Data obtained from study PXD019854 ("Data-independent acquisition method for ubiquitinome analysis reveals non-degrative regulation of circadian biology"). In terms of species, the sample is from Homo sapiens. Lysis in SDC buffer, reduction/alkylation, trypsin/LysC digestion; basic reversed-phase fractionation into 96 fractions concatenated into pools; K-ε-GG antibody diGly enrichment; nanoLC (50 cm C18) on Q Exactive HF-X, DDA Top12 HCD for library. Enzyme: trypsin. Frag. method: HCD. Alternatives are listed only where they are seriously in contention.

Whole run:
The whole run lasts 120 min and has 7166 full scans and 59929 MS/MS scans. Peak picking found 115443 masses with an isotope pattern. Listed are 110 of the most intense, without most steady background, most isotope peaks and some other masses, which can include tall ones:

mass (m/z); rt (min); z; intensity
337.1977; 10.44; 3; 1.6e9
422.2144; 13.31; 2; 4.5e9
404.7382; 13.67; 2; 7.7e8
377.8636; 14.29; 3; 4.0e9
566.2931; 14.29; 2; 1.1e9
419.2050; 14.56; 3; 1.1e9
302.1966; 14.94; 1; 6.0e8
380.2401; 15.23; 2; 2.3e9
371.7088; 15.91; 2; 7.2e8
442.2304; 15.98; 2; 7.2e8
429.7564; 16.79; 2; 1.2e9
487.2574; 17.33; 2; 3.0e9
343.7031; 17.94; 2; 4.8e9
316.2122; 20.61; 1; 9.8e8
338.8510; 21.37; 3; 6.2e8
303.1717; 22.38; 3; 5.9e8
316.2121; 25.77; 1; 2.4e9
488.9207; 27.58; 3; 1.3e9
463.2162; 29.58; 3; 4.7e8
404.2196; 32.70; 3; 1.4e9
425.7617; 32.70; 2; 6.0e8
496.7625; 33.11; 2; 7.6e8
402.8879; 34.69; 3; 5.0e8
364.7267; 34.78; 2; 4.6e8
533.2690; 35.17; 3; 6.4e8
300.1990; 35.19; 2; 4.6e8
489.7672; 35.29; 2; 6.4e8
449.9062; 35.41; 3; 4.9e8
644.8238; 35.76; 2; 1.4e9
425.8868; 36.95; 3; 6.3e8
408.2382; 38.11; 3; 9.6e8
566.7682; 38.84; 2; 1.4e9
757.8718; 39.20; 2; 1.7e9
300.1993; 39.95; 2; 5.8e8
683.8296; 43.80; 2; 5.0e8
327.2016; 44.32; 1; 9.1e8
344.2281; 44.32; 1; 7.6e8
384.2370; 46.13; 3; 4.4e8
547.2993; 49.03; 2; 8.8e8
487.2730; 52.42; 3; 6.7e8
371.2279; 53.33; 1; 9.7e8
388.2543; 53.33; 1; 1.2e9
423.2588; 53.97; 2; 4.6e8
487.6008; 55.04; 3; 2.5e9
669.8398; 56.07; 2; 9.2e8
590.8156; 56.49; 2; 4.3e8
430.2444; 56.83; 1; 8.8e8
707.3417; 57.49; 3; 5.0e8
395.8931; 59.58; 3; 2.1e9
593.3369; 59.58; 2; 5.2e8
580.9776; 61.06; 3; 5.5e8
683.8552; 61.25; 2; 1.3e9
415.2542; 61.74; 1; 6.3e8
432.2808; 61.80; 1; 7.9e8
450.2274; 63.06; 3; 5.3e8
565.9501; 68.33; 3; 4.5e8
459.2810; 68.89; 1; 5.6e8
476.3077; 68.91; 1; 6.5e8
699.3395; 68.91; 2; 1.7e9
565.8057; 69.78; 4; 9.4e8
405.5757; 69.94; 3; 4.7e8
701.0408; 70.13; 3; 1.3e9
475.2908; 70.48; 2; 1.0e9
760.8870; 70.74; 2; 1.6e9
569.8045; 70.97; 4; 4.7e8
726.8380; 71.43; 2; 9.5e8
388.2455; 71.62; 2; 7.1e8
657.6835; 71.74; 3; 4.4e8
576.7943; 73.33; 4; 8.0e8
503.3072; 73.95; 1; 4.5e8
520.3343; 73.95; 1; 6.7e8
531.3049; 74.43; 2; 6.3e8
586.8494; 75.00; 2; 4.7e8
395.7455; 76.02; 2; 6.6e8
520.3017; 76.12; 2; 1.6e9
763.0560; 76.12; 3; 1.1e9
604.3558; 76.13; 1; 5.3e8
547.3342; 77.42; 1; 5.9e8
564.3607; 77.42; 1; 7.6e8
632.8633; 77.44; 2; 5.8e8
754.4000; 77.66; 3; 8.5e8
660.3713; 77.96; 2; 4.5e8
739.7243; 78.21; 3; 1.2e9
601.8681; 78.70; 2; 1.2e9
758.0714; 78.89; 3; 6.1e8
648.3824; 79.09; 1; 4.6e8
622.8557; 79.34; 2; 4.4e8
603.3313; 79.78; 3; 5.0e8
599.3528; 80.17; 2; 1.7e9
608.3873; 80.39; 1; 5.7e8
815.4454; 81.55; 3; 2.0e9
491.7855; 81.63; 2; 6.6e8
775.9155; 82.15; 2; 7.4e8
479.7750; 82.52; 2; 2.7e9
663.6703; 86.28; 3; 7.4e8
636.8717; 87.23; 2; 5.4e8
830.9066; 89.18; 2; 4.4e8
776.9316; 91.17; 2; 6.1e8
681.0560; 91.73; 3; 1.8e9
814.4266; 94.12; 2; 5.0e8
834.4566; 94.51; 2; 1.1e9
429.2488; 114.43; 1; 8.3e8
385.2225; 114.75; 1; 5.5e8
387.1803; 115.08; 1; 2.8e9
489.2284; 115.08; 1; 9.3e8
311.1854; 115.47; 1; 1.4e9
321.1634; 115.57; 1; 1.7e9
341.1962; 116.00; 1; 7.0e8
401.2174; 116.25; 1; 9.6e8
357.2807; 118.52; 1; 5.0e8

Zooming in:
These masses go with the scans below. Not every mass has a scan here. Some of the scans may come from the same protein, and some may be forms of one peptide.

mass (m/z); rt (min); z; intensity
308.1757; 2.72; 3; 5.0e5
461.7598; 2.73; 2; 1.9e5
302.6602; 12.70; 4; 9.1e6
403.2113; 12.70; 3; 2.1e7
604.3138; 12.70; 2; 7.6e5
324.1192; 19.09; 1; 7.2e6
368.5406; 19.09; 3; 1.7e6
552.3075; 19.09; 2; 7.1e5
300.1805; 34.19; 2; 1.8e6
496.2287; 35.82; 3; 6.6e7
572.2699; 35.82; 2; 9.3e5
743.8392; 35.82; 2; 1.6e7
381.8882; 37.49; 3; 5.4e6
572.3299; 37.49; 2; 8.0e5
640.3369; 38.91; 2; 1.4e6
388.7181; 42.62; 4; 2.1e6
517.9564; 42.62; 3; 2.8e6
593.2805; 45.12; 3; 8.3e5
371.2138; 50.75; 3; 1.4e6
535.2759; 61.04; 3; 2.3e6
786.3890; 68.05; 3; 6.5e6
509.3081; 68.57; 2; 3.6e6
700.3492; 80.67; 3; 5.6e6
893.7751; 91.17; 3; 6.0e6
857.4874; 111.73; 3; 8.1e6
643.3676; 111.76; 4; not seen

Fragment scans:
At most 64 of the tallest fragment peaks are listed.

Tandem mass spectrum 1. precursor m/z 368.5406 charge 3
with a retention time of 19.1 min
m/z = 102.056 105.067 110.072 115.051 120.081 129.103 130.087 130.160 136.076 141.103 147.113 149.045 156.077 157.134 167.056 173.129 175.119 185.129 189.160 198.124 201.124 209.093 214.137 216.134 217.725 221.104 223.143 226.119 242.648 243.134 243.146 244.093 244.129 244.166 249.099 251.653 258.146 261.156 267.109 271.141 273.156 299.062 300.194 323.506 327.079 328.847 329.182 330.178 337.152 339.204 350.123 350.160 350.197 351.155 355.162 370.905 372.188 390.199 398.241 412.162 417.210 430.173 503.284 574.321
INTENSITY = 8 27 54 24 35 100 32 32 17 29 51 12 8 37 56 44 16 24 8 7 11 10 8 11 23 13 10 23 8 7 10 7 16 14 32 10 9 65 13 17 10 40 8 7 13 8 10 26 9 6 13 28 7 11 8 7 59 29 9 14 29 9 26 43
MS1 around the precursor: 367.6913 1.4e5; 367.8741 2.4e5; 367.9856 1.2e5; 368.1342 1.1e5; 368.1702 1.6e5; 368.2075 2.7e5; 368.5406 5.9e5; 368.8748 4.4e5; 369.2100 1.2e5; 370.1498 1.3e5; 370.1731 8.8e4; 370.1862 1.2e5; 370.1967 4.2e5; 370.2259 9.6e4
Candidate: SK[+114.0429]SIAIENK 0.99
Fragment annotation: 102.056 (imm E), 129.103 (y1-H2O), 130.087 (y1-NH3), 147.113 (y1), 243.146 (y2-H2O), 244.129 (y2-NH3), 261.156 (y2), 330.178 (b2), 372.188 (y3-H2O), 390.199 (y3), 417.210 (b3), 503.284 (y4), 574.321 (y5)

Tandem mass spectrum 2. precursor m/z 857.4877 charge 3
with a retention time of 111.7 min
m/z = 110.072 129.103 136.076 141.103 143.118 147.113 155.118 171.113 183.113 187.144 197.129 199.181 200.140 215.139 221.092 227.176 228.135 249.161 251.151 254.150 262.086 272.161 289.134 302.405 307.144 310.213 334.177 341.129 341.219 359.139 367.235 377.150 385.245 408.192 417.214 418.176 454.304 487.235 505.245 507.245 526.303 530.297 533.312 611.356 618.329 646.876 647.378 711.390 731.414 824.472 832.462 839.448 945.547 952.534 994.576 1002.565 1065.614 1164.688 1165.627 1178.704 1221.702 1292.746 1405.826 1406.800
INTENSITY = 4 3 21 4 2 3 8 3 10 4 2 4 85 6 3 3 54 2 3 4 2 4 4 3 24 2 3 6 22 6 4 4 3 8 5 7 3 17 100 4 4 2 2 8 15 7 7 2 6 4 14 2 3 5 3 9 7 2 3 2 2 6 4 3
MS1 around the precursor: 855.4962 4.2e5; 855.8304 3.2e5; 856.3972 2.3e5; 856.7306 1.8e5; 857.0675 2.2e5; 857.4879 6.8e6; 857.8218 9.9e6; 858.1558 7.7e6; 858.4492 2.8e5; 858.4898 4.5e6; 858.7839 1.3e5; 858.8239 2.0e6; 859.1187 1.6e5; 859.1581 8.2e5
Candidate: NIILM[+15.9949]SLLHLGALYGITLIPTC[+57.0215]K 0.99
Fragment annotation: 110.072 (imm H), 129.103 (y1-H2O), 136.076 (imm Y), 143.118 (int LG-CO), 147.113 (y1), 171.113 (int LG), 187.144 (int IT-CO), 197.129 (int IT-H2O), 199.181 (int II-CO), 200.140 (a2), 215.139 (int IT), 221.092 (int YG), 227.176 (int II), 228.135 (b2), 251.151 (int LH), 254.150 (int GIT-H2O), 262.086 (int TC[+57.0215]), 272.161 (int GIT), 289.134 (y2-H2O), 307.144 (y2), 334.177 (int LYG), 341.129 (int PTC[+57.0215]-H2O), 341.219 (b3), 359.139 (int PTC[+57.0215]), 385.245 (int GITL), 408.192 (y3), 454.304 (b4), 487.235 (y4-H2O), 505.245 (y4), 526.303 (b9²⁺), 611.356 (b11²⁺), 618.329 (y5), 646.876 (b12²⁺), 647.378 (b12²⁺ iso1), 731.414 (y6), 832.462 (y7), 945.547 (y8), 1002.565 (y9), 1164.688 (b10), 1165.627 (y10), 1221.702 (b11), 1292.746 (b12), 1405.826 (b13)

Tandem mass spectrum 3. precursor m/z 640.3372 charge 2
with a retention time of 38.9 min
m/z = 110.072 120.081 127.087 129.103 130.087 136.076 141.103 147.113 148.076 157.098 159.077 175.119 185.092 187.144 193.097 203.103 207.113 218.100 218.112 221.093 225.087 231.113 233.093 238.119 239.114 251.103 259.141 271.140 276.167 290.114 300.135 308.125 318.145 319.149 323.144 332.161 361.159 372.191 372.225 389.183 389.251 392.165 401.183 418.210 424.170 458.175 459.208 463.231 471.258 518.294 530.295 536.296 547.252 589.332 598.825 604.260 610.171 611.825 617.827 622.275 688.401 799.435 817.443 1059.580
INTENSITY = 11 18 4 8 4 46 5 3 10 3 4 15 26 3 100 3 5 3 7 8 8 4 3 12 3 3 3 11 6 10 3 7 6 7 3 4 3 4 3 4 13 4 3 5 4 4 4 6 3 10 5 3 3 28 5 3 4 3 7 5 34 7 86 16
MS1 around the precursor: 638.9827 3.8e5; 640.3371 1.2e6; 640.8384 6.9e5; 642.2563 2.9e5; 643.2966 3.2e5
Candidate: no reliable match

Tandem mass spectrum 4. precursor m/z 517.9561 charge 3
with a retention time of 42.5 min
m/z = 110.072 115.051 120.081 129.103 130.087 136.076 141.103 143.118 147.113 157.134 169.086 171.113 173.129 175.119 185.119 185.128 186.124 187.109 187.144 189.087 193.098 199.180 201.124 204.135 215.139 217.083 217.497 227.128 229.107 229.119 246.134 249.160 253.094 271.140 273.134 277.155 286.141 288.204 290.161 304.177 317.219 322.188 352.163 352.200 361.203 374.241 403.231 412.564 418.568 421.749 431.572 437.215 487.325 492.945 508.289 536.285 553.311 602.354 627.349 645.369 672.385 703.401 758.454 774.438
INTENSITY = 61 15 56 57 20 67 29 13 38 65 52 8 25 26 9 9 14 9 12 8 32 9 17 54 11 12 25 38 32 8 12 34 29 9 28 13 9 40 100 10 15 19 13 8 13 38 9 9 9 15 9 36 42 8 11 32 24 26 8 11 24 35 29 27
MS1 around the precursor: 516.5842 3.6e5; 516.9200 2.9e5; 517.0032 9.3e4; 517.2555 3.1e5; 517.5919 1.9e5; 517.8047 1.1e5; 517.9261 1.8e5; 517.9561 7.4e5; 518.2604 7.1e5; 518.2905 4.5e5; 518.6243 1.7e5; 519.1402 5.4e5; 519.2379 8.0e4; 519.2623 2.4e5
Candidate: AIHDVK[+114.0429]ATDLGLGK 0.99
Fragment annotation: 110.072 (imm H), 129.103 (y1-H2O), 130.087 (y1-NH3), 147.113 (y1), 157.134 (a2), 185.128 (b2), 186.124 (y2-H2O), 187.109 (y2-NH3), 204.135 (y2), 286.141 (int DLG), 304.177 (b3-H2O), 317.219 (y3), 322.188 (b3), 352.163 (int HDV), 352.200 (y7²⁺), 374.241 (y4), 437.215 (b4), 487.325 (y5), 508.289 (a5), 536.285 (b5), 602.354 (y6), 703.401 (y7), 774.438 (y8)

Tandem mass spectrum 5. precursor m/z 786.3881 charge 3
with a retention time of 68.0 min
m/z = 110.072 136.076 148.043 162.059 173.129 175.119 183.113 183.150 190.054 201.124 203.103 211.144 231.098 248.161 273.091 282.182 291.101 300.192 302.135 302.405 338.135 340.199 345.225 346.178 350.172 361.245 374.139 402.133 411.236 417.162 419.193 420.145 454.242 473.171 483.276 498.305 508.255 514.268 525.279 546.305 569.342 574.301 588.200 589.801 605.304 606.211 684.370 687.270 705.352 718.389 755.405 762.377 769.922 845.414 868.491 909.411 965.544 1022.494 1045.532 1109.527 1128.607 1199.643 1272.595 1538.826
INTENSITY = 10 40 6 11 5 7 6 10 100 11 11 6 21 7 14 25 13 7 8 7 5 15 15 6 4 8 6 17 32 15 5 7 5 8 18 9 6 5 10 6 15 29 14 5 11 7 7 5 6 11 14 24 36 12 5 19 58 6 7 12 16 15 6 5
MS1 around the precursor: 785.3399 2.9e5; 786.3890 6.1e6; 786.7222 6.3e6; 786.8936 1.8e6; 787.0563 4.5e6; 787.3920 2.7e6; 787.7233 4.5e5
Candidate: [+42.0106]-M[+15.9949]TEADVNPK[+114.0429]AYPLADAHLTK 0.99
Fragment annotation: 110.072 (imm H), 136.076 (imm Y), 162.059 (a1), 183.150 (int PL-CO), 190.054 (b1), 203.103 (int TE-CO), 211.144 (int PL), 231.098 (int TE), 248.161 (y2), 273.091 (b2-H2O), 282.182 (int PLA), 291.101 (b2), 302.135 (int TEA), 340.199 (int PK[+114.0429]), 361.245 (y3), 402.133 (b3-H2O), 411.236 (int PK[+114.0429]A), 417.162 (int TEAD), 420.145 (b3), 454.242 (int NPK[+114.0429]), 473.171 (b4-H2O), 483.276 (y9²⁺), 498.305 (y4), 525.279 (int NPK[+114.0429]A), 569.342 (y5), 574.301 (int PK[+114.0429]AY), 588.200 (b5-H2O), 605.304 (int PLADAH), 606.211 (b5), 684.370 (y6), 687.270 (b6-H2O), 755.405 (y7), 769.922 (y13²⁺), 868.491 (y8), 965.544 (y9), 1128.607 (y10), 1199.643 (y11), 1538.826 (y13)

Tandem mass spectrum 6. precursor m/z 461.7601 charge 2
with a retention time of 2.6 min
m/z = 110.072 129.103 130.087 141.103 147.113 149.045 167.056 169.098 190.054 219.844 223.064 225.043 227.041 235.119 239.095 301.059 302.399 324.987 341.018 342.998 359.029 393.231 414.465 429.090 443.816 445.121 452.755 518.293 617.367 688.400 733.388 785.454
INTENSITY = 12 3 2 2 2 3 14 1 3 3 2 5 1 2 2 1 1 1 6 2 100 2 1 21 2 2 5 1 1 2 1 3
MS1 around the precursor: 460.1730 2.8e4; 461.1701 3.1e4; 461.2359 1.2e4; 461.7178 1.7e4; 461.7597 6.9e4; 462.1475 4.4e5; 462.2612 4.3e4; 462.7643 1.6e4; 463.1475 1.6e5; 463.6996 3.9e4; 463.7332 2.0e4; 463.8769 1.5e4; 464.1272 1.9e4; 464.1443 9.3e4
Candidate: HPAVK[+114.0429]EK 0.99
Fragment annotation: 110.072 (imm H), 129.103 (y1-H2O), 130.087 (y1-NH3), 147.113 (y1), 235.119 (b2), 393.231 (y6²⁺), 452.755 (p-H2O²⁺), 518.293 (y3), 617.367 (y4), 688.400 (y5), 785.454 (y6)

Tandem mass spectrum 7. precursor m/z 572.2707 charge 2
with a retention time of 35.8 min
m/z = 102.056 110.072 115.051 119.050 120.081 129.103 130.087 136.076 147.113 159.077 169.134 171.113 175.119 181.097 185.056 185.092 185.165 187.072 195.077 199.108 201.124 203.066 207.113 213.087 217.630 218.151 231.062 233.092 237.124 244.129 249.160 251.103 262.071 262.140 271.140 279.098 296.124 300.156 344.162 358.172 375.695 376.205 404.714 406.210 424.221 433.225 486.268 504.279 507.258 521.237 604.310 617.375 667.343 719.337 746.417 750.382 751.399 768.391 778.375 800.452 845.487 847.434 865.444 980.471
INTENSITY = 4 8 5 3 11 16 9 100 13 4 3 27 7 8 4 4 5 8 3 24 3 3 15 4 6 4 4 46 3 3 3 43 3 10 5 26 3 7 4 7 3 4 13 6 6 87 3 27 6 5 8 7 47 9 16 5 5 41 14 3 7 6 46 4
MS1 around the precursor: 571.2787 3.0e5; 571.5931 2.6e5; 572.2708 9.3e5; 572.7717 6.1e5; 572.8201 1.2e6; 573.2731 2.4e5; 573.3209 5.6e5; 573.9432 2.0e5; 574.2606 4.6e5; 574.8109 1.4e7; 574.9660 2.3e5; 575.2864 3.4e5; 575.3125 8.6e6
Candidate: YDPTYK[+114.0429]DK 0.99
Fragment annotation: 129.103 (y1-H2O), 130.087 (y1-NH3), 136.076 (imm Y), 147.113 (y1), 171.113 (int PT-CO), 181.097 (int PT-H2O), 185.092 (int DP-CO), 199.108 (int PT), 213.087 (int DP), 244.129 (y2-H2O), 251.103 (a2), 262.140 (y2), 279.098 (b2), 358.172 (int K[+114.0429]D), 375.695 (y5-H2O²⁺), 406.210 (int YK[+114.0429]), 424.221 (y6-H2O²⁺), 433.225 (y6²⁺), 486.268 (y3-H2O), 504.279 (y3), 507.258 (int TYK[+114.0429]), 521.237 (int YK[+114.0429]D), 604.310 (int PTYK[+114.0429]), 667.343 (y4), 719.337 (int PTYK[+114.0429]D), 750.382 (y5-H2O), 768.391 (y5), 847.434 (y6-H2O), 865.444 (y6), 980.471 (y7)

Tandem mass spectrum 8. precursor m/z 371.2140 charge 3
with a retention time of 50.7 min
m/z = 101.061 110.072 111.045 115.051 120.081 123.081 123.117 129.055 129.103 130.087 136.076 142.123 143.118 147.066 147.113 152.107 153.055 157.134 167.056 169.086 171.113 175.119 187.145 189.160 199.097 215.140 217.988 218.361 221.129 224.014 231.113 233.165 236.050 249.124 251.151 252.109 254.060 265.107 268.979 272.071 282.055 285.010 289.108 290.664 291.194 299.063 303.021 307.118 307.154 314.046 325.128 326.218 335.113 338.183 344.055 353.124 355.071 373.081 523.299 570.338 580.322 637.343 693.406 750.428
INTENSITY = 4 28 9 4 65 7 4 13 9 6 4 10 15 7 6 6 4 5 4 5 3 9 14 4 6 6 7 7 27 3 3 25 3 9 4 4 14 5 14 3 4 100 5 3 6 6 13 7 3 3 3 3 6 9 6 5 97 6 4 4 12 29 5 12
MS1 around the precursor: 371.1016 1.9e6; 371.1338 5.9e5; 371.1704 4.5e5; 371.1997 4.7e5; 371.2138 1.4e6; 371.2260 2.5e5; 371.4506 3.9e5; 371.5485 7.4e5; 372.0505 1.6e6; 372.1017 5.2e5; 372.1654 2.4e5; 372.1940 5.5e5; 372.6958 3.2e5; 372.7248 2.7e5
Candidate: LTFLGK[+114.0429]YR 0.99
Fragment annotation: 120.081 (imm F), 136.076 (imm Y), 175.119 (y1), 187.145 (a2), 215.140 (b2), 290.664 (y3²⁺), 338.183 (y2), 580.322 (y3), 637.343 (y4), 750.428 (y5)

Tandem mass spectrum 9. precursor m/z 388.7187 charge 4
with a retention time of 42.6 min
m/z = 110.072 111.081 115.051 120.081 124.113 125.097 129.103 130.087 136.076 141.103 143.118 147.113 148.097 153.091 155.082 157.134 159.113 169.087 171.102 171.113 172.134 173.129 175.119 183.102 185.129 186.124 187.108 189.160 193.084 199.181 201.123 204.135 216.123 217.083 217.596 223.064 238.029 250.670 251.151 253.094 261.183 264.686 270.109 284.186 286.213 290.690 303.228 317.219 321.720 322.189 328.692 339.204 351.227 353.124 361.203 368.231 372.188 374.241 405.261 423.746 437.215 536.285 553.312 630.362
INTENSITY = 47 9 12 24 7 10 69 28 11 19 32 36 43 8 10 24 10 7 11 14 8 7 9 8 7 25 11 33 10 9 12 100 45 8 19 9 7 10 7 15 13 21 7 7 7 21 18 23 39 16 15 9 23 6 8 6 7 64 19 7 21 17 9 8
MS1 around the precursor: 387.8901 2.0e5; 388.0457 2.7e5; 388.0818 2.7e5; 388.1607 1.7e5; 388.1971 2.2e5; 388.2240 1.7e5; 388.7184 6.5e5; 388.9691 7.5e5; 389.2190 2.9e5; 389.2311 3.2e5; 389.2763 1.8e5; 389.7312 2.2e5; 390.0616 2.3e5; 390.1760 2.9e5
The same neutral mass as scan 4, at another charge and at about the same time. Recurring here: that scan's b2, b3, b4, b5, y1, y2, y3 and y4.
Candidate: AIHDVK[+114.0429]ATDLGLGK 0.99
Fragment annotation: 110.072 (imm H), 129.103 (y1-H2O), 130.087 (y1-NH3), 147.113 (y1), 157.134 (a2), 159.113 (y3²⁺), 185.129 (b2), 186.124 (y2-H2O), 187.108 (y2-NH3), 204.135 (y2), 317.219 (y3), 322.189 (b3), 374.241 (y4), 437.215 (b4), 536.285 (b5)

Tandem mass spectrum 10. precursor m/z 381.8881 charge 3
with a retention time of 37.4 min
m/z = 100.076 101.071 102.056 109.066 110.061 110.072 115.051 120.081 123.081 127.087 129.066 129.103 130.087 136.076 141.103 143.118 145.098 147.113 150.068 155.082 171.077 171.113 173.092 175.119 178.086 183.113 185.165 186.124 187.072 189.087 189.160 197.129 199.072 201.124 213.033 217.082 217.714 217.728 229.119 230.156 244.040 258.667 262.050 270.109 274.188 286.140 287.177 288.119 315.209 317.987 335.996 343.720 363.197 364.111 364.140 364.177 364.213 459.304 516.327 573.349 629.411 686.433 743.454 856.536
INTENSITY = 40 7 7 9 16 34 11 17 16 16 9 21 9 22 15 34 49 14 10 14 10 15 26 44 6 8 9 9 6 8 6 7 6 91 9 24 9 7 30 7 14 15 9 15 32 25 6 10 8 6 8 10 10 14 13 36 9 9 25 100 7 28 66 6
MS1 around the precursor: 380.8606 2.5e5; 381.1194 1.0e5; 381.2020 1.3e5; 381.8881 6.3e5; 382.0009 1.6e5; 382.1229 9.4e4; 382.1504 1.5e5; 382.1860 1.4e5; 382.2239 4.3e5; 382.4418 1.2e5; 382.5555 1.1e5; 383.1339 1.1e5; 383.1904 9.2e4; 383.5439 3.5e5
Candidate: ATDLGLGK[+114.0429]VR 0.99
Fragment annotation: 145.098 (a2), 155.082 (b2-H2O), 173.092 (b2), 175.119 (y1), 258.667 (y3²⁺), 270.109 (b3-H2O), 274.188 (y2), 286.140 (int DLG), 287.177 (y4²⁺), 288.119 (b3), 343.720 (y5²⁺), 516.327 (y3), 573.349 (y4), 686.433 (y5), 743.454 (y6), 856.536 (y7)

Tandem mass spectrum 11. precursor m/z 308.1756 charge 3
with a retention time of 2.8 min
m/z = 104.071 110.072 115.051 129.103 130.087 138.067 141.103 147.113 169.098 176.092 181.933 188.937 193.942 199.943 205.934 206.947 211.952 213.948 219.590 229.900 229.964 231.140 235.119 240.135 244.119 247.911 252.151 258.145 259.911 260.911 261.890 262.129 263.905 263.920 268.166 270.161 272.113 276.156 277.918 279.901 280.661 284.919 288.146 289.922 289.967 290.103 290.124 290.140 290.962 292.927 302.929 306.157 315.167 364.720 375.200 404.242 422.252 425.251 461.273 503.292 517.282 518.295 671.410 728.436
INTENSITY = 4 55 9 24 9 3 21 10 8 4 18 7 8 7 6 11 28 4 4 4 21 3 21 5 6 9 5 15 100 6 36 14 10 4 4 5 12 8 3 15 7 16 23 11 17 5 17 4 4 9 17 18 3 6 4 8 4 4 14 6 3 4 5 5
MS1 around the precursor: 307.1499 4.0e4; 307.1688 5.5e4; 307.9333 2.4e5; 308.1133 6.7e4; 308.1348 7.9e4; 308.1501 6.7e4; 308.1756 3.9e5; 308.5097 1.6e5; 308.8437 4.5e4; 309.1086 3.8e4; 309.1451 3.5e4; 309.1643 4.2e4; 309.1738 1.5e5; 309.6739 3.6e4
Same neutral mass as scan 6, at another charge and at about the same time. The peaks in common include that scan's b2, y1 and y3.
Candidate: HPAVK[+114.0429]EK 0.99
Fragment annotation: 110.072 (imm H), 129.103 (y1-H2O), 130.087 (y1-NH3), 147.113 (y1), 235.119 (b2), 258.145 (y2-H2O), 268.166 (int PAV), 276.156 (y2), 288.146 (b3-H2O), 306.157 (b3), 518.295 (y3)

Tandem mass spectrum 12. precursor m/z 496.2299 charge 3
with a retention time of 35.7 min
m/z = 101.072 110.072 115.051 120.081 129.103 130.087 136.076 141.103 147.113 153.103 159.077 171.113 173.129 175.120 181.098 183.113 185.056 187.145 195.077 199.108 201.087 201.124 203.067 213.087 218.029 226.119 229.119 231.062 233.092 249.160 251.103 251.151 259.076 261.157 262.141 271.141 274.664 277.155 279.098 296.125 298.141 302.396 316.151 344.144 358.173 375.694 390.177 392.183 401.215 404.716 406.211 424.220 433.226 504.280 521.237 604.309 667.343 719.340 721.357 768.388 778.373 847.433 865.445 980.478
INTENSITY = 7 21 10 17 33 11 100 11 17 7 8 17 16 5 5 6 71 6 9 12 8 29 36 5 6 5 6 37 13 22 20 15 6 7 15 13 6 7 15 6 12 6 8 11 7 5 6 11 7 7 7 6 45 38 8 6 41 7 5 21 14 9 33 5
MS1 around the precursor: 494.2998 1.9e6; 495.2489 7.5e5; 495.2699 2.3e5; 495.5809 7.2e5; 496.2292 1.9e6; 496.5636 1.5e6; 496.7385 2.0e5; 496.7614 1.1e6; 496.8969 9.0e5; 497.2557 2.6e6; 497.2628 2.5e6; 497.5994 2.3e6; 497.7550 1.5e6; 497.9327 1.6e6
Relative to scan 7, the neutral mass is about 343.14 Da heavier. The two peak together, so the shorter may have broken off the longer in the ion source. The peaks in common include scan 7's y1, y2, y3, y4, y5, y6, y6²⁺ and y7.
Candidate: DDIYDPTYK[+114.0429]DK 0.99
Fragment annotation: 129.103 (y1-H2O), 130.087 (y1-NH3), 136.076 (imm Y), 147.113 (y1), 171.113 (int PT-CO), 181.098 (int PT-H2O), 199.108 (int PT), 201.124 (int DI-CO), 203.067 (a2), 213.087 (int DP), 229.119 (int DI), 231.062 (b2), 249.160 (int IY-CO), 251.103 (int YD-CO), 262.141 (y2), 277.155 (int IY), 279.098 (int YD), 316.151 (a3), 344.144 (b3), 358.173 (int K[+114.0429]D), 375.694 (y5-H2O²⁺), 392.183 (int DIY), 406.211 (int YK[+114.0429]), 424.220 (y6-H2O²⁺), 433.226 (y6²⁺), 504.280 (y3), 521.237 (int YK[+114.0429]D), 604.309 (int PTYK[+114.0429]), 667.343 (y4), 719.340 (int PTYK[+114.0429]D), 768.388 (y5), 847.433 (y6-H2O), 865.445 (y6), 980.478 (y7)

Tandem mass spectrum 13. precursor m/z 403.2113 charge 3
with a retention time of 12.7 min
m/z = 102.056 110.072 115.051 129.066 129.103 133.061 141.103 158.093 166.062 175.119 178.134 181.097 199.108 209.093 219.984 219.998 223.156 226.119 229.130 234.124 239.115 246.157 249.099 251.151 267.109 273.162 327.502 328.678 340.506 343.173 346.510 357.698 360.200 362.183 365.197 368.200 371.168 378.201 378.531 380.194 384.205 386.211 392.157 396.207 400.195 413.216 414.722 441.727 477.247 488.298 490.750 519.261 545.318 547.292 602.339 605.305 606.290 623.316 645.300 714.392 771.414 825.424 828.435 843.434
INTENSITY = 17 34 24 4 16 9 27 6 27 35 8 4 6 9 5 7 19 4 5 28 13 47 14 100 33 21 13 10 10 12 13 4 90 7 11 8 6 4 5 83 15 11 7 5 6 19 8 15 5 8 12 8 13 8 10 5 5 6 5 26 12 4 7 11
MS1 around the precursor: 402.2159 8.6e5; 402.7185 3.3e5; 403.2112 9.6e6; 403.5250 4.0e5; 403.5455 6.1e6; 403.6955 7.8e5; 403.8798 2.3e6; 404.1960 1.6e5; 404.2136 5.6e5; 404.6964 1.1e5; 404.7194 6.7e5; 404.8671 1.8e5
Candidate: LHEPEK[+114.0429]NAR 0.99
Fragment annotation: 102.056 (imm E), 110.072 (imm H), 158.093 (y1-NH3), 175.119 (y1), 223.156 (a2), 229.130 (y2-NH3), 239.115 (int HE-CO), 246.157 (y2), 249.099 (int HE-H2O), 251.151 (b2), 267.109 (int HE), 343.173 (y3-NH3), 360.200 (y3), 362.183 (b3-H2O), 380.194 (b3), 414.722 (y6²⁺), 477.247 (b4), 602.339 (y4), 606.290 (b5), 828.435 (y6)

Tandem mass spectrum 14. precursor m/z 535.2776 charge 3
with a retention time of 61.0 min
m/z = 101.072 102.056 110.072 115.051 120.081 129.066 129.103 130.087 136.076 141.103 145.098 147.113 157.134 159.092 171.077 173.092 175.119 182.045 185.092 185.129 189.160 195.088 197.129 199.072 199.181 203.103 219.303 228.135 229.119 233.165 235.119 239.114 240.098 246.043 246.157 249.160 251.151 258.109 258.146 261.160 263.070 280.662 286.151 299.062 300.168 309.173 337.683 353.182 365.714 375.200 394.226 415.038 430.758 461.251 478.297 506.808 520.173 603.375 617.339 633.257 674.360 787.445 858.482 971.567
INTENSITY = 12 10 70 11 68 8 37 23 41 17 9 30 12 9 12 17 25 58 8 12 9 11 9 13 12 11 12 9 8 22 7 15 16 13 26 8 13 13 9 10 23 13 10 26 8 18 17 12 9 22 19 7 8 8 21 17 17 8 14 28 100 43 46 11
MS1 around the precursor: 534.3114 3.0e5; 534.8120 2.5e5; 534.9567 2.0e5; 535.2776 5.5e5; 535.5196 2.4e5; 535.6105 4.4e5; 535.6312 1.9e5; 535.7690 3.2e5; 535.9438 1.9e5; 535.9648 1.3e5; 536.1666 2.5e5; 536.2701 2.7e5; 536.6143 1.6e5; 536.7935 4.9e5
Candidate: DM[+15.9949]EQLLALGK[+114.0429]EAR 0.99
Fragment annotation: 101.072 (imm Q), 102.056 (imm E), 175.119 (y1), 199.072 (b2-CH4SO), 246.157 (y2), 263.070 (b2), 300.168 (y4-H2O²⁺), 309.173 (y4²⁺), 337.683 (y5²⁺), 375.200 (y3), 394.226 (y6²⁺), 520.173 (b4), 617.339 (y4), 633.257 (b5), 674.360 (y5), 787.445 (y6), 858.482 (y7), 971.567 (y8)

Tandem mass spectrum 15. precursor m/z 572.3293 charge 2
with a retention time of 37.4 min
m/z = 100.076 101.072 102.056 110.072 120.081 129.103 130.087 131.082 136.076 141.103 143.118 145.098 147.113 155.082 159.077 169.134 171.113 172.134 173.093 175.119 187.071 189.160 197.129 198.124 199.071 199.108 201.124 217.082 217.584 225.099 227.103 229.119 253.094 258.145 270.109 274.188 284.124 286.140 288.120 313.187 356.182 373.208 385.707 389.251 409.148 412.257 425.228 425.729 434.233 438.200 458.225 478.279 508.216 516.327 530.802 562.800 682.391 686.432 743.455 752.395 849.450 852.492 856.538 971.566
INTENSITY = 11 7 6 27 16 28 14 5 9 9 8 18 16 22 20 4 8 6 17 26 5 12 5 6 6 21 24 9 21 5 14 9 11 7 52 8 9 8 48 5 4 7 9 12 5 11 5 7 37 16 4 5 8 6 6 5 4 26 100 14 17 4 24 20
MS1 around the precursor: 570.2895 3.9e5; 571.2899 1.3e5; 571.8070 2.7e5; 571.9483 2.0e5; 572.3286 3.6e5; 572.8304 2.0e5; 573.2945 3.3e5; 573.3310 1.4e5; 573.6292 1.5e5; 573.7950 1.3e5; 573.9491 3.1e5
The same neutral mass as scan 10, at another charge and at about the same time. Shared peaks include that scan's b2, b3, y1, y2, y3, y5, y6 and y7.
Candidate: ATDLGLGK[+114.0429]VR 0.99
Fragment annotation: 143.118 (int LG-CO), 145.098 (a2), 155.082 (b2-H2O), 171.113 (int LG), 173.093 (b2), 175.119 (y1), 199.071 (int TD-H2O), 201.124 (int DL-CO), 217.082 (int TD), 229.119 (int DL), 270.109 (b3-H2O), 274.188 (y2), 286.140 (int DLG), 288.120 (b3), 458.225 (b5), 516.327 (y3), 686.432 (y5), 743.455 (y6), 856.538 (y7), 971.566 (y8)

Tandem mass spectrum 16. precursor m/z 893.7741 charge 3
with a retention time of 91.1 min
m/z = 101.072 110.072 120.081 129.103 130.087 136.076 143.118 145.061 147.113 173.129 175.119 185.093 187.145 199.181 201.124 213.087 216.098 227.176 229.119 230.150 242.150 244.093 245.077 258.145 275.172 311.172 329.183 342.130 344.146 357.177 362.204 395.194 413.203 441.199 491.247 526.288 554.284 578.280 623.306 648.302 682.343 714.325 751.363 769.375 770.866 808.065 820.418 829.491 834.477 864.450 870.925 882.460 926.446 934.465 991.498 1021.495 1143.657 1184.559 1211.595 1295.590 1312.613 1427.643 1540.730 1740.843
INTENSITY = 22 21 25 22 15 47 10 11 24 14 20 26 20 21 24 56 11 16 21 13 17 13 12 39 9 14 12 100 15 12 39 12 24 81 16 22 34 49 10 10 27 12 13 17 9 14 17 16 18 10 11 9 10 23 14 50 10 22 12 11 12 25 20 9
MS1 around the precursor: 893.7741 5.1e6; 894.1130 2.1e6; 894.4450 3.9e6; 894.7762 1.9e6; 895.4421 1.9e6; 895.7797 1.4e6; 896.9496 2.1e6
Candidate: SGIPDEVLQSILDQYSNK[+114.0429]SESQK 0.99
Fragment annotation: 101.072 (imm Q), 129.103 (y1-H2O), 130.087 (y1-NH3), 136.076 (imm Y), 145.061 (b2), 147.113 (y1), 230.150 (a3), 258.145 (b3), 275.172 (y2), 311.172 (int LQS-H2O), 329.183 (int LQS), 342.130 (int PDE), 344.146 (int DEV), 357.177 (int LDQ), 362.204 (y3), 441.199 (int PDEV), 491.247 (y4), 554.284 (int PDEVL), 578.280 (y5), 648.302 (y10-NH3²⁺), 682.343 (int PDEVLQ), 714.325 (y11²⁺), 770.866 (y12²⁺), 808.065 (y20³⁺), 820.418 (y6), 870.925 (y14²⁺), 926.446 (y15-NH3²⁺), 934.465 (y7), 991.498 (y16²⁺), 1021.495 (y8), 1184.559 (y9), 1211.595 (y20²⁺), 1295.590 (y10-NH3), 1312.613 (y10), 1427.643 (y11), 1540.730 (y12), 1740.843 (y14)

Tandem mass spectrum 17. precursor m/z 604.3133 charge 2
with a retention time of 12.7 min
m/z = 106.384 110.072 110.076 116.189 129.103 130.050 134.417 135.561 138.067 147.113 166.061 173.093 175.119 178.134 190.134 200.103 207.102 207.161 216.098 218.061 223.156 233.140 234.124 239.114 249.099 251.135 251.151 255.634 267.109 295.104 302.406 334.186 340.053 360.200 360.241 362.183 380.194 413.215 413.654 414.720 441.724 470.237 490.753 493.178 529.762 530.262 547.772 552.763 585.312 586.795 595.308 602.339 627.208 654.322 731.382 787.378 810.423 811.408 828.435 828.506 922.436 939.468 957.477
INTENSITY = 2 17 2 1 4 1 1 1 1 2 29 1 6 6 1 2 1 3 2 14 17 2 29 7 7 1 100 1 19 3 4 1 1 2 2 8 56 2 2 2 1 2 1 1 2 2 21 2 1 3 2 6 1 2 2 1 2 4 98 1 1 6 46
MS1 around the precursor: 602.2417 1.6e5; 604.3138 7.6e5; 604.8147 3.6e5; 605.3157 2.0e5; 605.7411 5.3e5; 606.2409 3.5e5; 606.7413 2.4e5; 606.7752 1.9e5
Same neutral mass as scan 13, in a different charge state and at about the same time. Shared peaks include scan 13's b2, b3, y1, y3, y4, y6 and y6²⁺.
Candidate: LHEPEK[+114.0429]NAR 0.99
Fragment annotation: 110.072 (imm H), 175.119 (y1), 223.156 (a2), 233.140 (b2-H2O), 239.114 (int HE-CO), 249.099 (int HE-H2O), 251.151 (b2), 267.109 (int HE), 360.200 (y3), 362.183 (b3-H2O), 380.194 (b3), 414.720 (y6²⁺), 470.237 (y7-H2O²⁺), 547.772 (y8²⁺), 585.312 (y4-NH3), 595.308 (p-H2O²⁺), 602.339 (y4), 654.322 (int PEK[+114.0429]NA), 731.382 (y5), 810.423 (y6-H2O), 811.408 (y6-NH3), 828.435 (y6), 939.468 (y7-H2O), 957.477 (y7)

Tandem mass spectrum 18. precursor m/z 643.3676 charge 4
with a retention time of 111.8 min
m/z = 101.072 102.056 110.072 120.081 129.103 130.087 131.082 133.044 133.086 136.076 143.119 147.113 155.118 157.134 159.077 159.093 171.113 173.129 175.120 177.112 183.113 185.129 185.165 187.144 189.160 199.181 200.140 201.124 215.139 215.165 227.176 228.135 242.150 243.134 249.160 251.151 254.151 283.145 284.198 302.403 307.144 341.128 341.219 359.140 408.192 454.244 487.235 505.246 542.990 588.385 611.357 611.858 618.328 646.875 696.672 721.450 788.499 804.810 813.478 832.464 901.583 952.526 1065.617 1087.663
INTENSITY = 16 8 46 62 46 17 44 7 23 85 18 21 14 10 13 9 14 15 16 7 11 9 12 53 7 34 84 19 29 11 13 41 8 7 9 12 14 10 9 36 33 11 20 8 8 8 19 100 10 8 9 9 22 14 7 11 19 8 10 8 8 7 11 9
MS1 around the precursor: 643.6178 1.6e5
The same neutral mass as scan 2, in a different charge state and at about the same time. Recurring here: scan 2's b11²⁺, b12²⁺, y1, y2, y3, y4, y5 and y7.
Candidate: NIILM[+15.9949]SLLHLGALYGITLIPTC[+57.0215]K 0.90
Fragment annotation: 110.072 (imm H), 129.103 (y1-H2O), 130.087 (y1-NH3), 133.044 (imm C(cam)), 136.076 (imm Y), 143.119 (int LG-CO), 147.113 (y1), 157.134 (int AL-CO), 171.113 (int LG), 173.129 (int SL-CO), 183.113 (int SL-H2O), 185.129 (int AL), 187.144 (int IT-CO), 199.181 (int II-CO), 200.140 (a2), 201.124 (int SL), 215.139 (int IT), 227.176 (int II), 228.135 (b2), 242.150 (int LGA), 251.151 (int LH), 307.144 (y2), 341.128 (int PTC[+57.0215]-H2O), 341.219 (b3), 359.140 (int PTC[+57.0215]), 408.192 (y3), 487.235 (y4-H2O), 505.246 (y4), 611.357 (b11²⁺), 611.858 (b11²⁺ iso1), 618.328 (y5), 646.875 (b12²⁺), 832.464 (y7)

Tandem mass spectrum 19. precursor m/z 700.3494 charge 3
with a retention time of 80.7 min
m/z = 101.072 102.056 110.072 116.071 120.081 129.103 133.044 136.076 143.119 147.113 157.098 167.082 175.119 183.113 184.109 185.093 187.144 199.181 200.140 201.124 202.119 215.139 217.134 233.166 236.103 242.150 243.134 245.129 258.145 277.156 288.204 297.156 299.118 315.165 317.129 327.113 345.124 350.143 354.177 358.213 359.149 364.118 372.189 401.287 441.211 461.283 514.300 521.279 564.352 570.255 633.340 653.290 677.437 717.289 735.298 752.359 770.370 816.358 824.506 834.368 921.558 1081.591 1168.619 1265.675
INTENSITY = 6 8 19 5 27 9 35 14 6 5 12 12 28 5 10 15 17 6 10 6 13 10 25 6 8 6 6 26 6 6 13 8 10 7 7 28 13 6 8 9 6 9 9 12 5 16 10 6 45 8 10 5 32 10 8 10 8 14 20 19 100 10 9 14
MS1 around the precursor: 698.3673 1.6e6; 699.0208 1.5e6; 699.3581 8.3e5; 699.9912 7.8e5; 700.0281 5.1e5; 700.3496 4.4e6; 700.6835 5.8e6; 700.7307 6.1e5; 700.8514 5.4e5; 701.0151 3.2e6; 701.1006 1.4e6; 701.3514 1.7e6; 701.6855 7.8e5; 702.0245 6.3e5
Candidate: EK[+114.0429]SEM[+15.9949]VPSC[+57.0215]PFIYIIR 0.99
Fragment annotation: 102.056 (a1), 120.081 (imm F), 133.044 (imm C(cam)), 136.076 (imm Y), 157.098 (int PS-CO), 167.082 (int PS-H2O), 175.119 (y1), 185.093 (int PS), 217.134 (int PF-CO), 245.129 (int PF), 277.156 (int IY), 288.204 (y2), 327.113 (int PSC[+57.0215]-H2O), 345.124 (int PSC[+57.0215]), 354.177 (b2-H2O), 358.213 (int PFI), 359.149 (b5-H2O²⁺), 364.118 (int SEM[+15.9949]), 372.189 (b2), 401.287 (y3), 441.211 (b3-H2O), 461.283 (y7²⁺), 521.279 (int PFIY), 564.352 (y4), 570.255 (b4-H2O), 633.340 (y10²⁺), 677.437 (y5), 717.289 (b5-H2O), 735.298 (b5), 770.370 (b6-CH4SO), 816.358 (b6-H2O), 824.506 (y6), 834.368 (b6), 921.558 (y7), 1081.591 (y8), 1168.619 (y9), 1265.675 (y10)

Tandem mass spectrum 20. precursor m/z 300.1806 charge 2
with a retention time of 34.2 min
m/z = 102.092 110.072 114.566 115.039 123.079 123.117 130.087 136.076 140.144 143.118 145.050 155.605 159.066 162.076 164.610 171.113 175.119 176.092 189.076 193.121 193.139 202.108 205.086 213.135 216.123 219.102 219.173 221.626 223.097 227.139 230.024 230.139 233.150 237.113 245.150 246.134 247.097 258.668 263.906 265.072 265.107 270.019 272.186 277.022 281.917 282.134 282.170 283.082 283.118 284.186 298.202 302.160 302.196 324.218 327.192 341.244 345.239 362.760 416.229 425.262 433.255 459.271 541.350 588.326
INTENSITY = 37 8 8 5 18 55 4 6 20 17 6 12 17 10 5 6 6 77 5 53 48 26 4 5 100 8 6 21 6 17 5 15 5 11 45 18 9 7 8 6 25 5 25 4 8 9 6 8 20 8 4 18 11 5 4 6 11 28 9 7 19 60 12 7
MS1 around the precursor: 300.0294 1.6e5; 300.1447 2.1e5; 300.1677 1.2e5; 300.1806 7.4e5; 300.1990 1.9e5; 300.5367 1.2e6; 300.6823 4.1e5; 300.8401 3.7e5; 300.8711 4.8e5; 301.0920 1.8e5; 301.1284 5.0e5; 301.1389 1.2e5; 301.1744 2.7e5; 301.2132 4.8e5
Candidate: not identified

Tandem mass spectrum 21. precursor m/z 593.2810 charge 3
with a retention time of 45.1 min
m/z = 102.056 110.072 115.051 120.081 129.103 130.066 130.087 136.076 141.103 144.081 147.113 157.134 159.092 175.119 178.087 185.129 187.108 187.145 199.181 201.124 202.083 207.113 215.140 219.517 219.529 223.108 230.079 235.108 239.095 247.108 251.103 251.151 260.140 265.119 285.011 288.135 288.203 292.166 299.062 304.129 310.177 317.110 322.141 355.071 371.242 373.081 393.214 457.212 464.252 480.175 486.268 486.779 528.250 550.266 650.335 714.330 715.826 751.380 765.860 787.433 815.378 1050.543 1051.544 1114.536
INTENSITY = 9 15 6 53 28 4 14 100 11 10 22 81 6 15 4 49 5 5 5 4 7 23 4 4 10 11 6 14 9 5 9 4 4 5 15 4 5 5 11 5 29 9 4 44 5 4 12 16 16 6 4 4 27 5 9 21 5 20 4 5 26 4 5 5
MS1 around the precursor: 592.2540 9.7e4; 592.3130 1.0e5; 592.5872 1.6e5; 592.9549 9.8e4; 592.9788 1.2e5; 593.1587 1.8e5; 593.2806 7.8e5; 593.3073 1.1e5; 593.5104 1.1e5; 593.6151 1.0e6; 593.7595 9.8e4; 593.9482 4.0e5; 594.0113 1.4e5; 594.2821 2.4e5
Candidate: IAYSNDGK[+114.0429]TWAM[+15.9949]YK 0.99
Fragment annotation: 129.103 (y1-H2O), 130.087 (y1-NH3), 136.076 (imm Y), 147.113 (y1), 157.134 (a2), 159.092 (imm W), 185.129 (b2), 202.083 (int SN), 207.113 (int AY-CO), 223.108 (int YS-CO), 230.079 (int ND), 235.108 (int AY), 251.103 (int YS), 260.140 (int TW-CO), 288.135 (int TW), 292.166 (y2-H2O), 304.129 (int AYS-H2O), 310.177 (y2), 317.110 (int SND), 322.141 (int AYS), 393.214 (y3-CH4SO), 457.212 (y3), 464.252 (y4-CH4SO), 480.175 (int YSND), 528.250 (y4), 650.335 (y5-CH4SO), 714.330 (y5), 715.826 (y11²⁺), 751.380 (y6-CH4SO), 815.378 (y6), 1050.543 (y8-CH4SO), 1051.544 (y8-CH4SO iso1), 1114.536 (y8)

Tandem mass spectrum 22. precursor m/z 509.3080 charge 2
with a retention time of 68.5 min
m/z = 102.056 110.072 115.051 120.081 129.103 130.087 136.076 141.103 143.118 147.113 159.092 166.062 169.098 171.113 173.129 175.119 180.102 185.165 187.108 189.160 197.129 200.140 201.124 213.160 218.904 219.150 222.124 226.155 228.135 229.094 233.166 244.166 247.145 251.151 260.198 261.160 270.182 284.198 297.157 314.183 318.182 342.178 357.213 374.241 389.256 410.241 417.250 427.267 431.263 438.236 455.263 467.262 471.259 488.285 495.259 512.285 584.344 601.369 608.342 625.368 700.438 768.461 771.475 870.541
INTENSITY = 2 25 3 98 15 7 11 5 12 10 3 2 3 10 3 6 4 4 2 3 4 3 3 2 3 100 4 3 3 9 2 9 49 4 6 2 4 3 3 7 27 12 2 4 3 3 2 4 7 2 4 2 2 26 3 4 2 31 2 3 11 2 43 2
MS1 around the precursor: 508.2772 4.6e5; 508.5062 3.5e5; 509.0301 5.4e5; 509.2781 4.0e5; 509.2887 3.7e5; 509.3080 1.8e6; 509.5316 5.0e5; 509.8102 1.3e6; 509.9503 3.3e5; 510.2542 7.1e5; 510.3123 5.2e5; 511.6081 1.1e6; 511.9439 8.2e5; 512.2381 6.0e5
Candidate: FVAVLGGNIK 0.99
Fragment annotation: 115.051 (int GG), 120.081 (imm F), 129.103 (y1-H2O), 130.087 (y1-NH3), 143.118 (int VA-CO), 147.113 (y1), 171.113 (int VA), 185.165 (int VL-CO), 200.140 (int NI-CO), 213.160 (int VL), 219.150 (a2), 228.135 (int NI), 229.094 (int GGN), 247.145 (b2), 260.198 (y2), 270.182 (int VAV), 284.198 (int AVL), 318.182 (b3), 342.178 (int LGGN), 357.213 (y3-NH3), 374.241 (y3), 389.256 (a4), 417.250 (b4), 431.263 (y4), 471.259 (y5-NH3), 488.285 (y5), 584.344 (y6-NH3), 601.369 (y6), 700.438 (y7), 771.475 (y8), 870.541 (y9)

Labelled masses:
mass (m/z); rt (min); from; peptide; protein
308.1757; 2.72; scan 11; HPAVK[+114.0429]EK; SCD
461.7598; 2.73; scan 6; HPAVK[+114.0429]EK; SCD
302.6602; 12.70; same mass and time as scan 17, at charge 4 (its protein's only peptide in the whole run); LHEPEK[+114.0429]NAR; SIRPA (rests on one peptide)
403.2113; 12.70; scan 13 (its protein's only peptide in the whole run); LHEPEK[+114.0429]NAR; SIRPA (rests on one peptide)
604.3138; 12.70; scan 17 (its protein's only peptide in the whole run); LHEPEK[+114.0429]NAR; SIRPA (rests on one peptide)
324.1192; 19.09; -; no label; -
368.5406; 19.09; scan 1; SK[+114.0429]SIAIENK; ZNF281
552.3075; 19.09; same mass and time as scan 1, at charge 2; SK[+114.0429]SIAIENK; ZNF281
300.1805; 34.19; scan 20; no label; -
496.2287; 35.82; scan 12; DDIYDPTYK[+114.0429]DK; SCD
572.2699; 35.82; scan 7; YDPTYK[+114.0429]DK; SCD
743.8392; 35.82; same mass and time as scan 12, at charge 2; DDIYDPTYK[+114.0429]DK; SCD
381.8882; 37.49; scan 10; ATDLGLGK[+114.0429]VR; SLC30A9
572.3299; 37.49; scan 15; ATDLGLGK[+114.0429]VR; SLC30A9
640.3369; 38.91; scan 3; no label; -
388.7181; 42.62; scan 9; AIHDVK[+114.0429]ATDLGLGK; SLC30A9
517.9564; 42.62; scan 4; AIHDVK[+114.0429]ATDLGLGK; SLC30A9
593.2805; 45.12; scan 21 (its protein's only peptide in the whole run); IAYSNDGK[+114.0429]TWAM[+15.9949]YK; EDIL3 (rests on one peptide)
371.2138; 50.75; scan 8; LTFLGK[+114.0429]YR; NUP85
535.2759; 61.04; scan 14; DM[+15.9949]EQLLALGK[+114.0429]EAR; DDX11 (or a close relative)
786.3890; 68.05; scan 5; [+42.0106]-M[+15.9949]TEADVNPK[+114.0429]AYPLADAHLTK; SNU13
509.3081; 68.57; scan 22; FVAVLGGNIK; DDX11 (or a close relative)
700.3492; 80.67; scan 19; EK[+114.0429]SEM[+15.9949]VPSC[+57.0215]PFIYIIR; NUP85
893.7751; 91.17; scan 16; SGIPDEVLQSILDQYSNK[+114.0429]SESQK; ZNF281
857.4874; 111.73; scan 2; NIILM[+15.9949]SLLHLGALYGITLIPTC[+57.0215]K; SCD
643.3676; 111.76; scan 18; NIILM[+15.9949]SLLHLGALYGITLIPTC[+57.0215]K; SCD

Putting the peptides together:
- Scans 1 and 16: 2 peptides of Zinc finger protein 281 (ZNF281, Q9Y2X9). These scans cover residues 408-416 and 600-622 of its 895 residues.
- Scans 2, 6, 7, 11, 12 and 18: 4 peptides of Stearoyl-CoA desaturase (SCD, O00767). These scans cover residues 52-62, 75-97 and 190-196 of its 359 residues.
- Scans 4, 9, 10 and 15: 2 peptides of Proton-coupled zinc antiporter SLC30A9, mitochondrial (SLC30A9, Q6PML9). These scans cover residues 474-489 of its 568 residues.
- Scans 8 and 19: 2 peptides of Nuclear pore complex protein Nup85 (NUP85, Q9BW27). These scans cover residues 43-58 and 535-542 of its 656 residues.
- Scans 14 and 22: 2 peptides of ATP-dependent DNA helicase DDX11 (DDX11, Q96FC9). These scans cover residues 336-348 and 451-460 of its 970 residues. Each could also come from a close relative.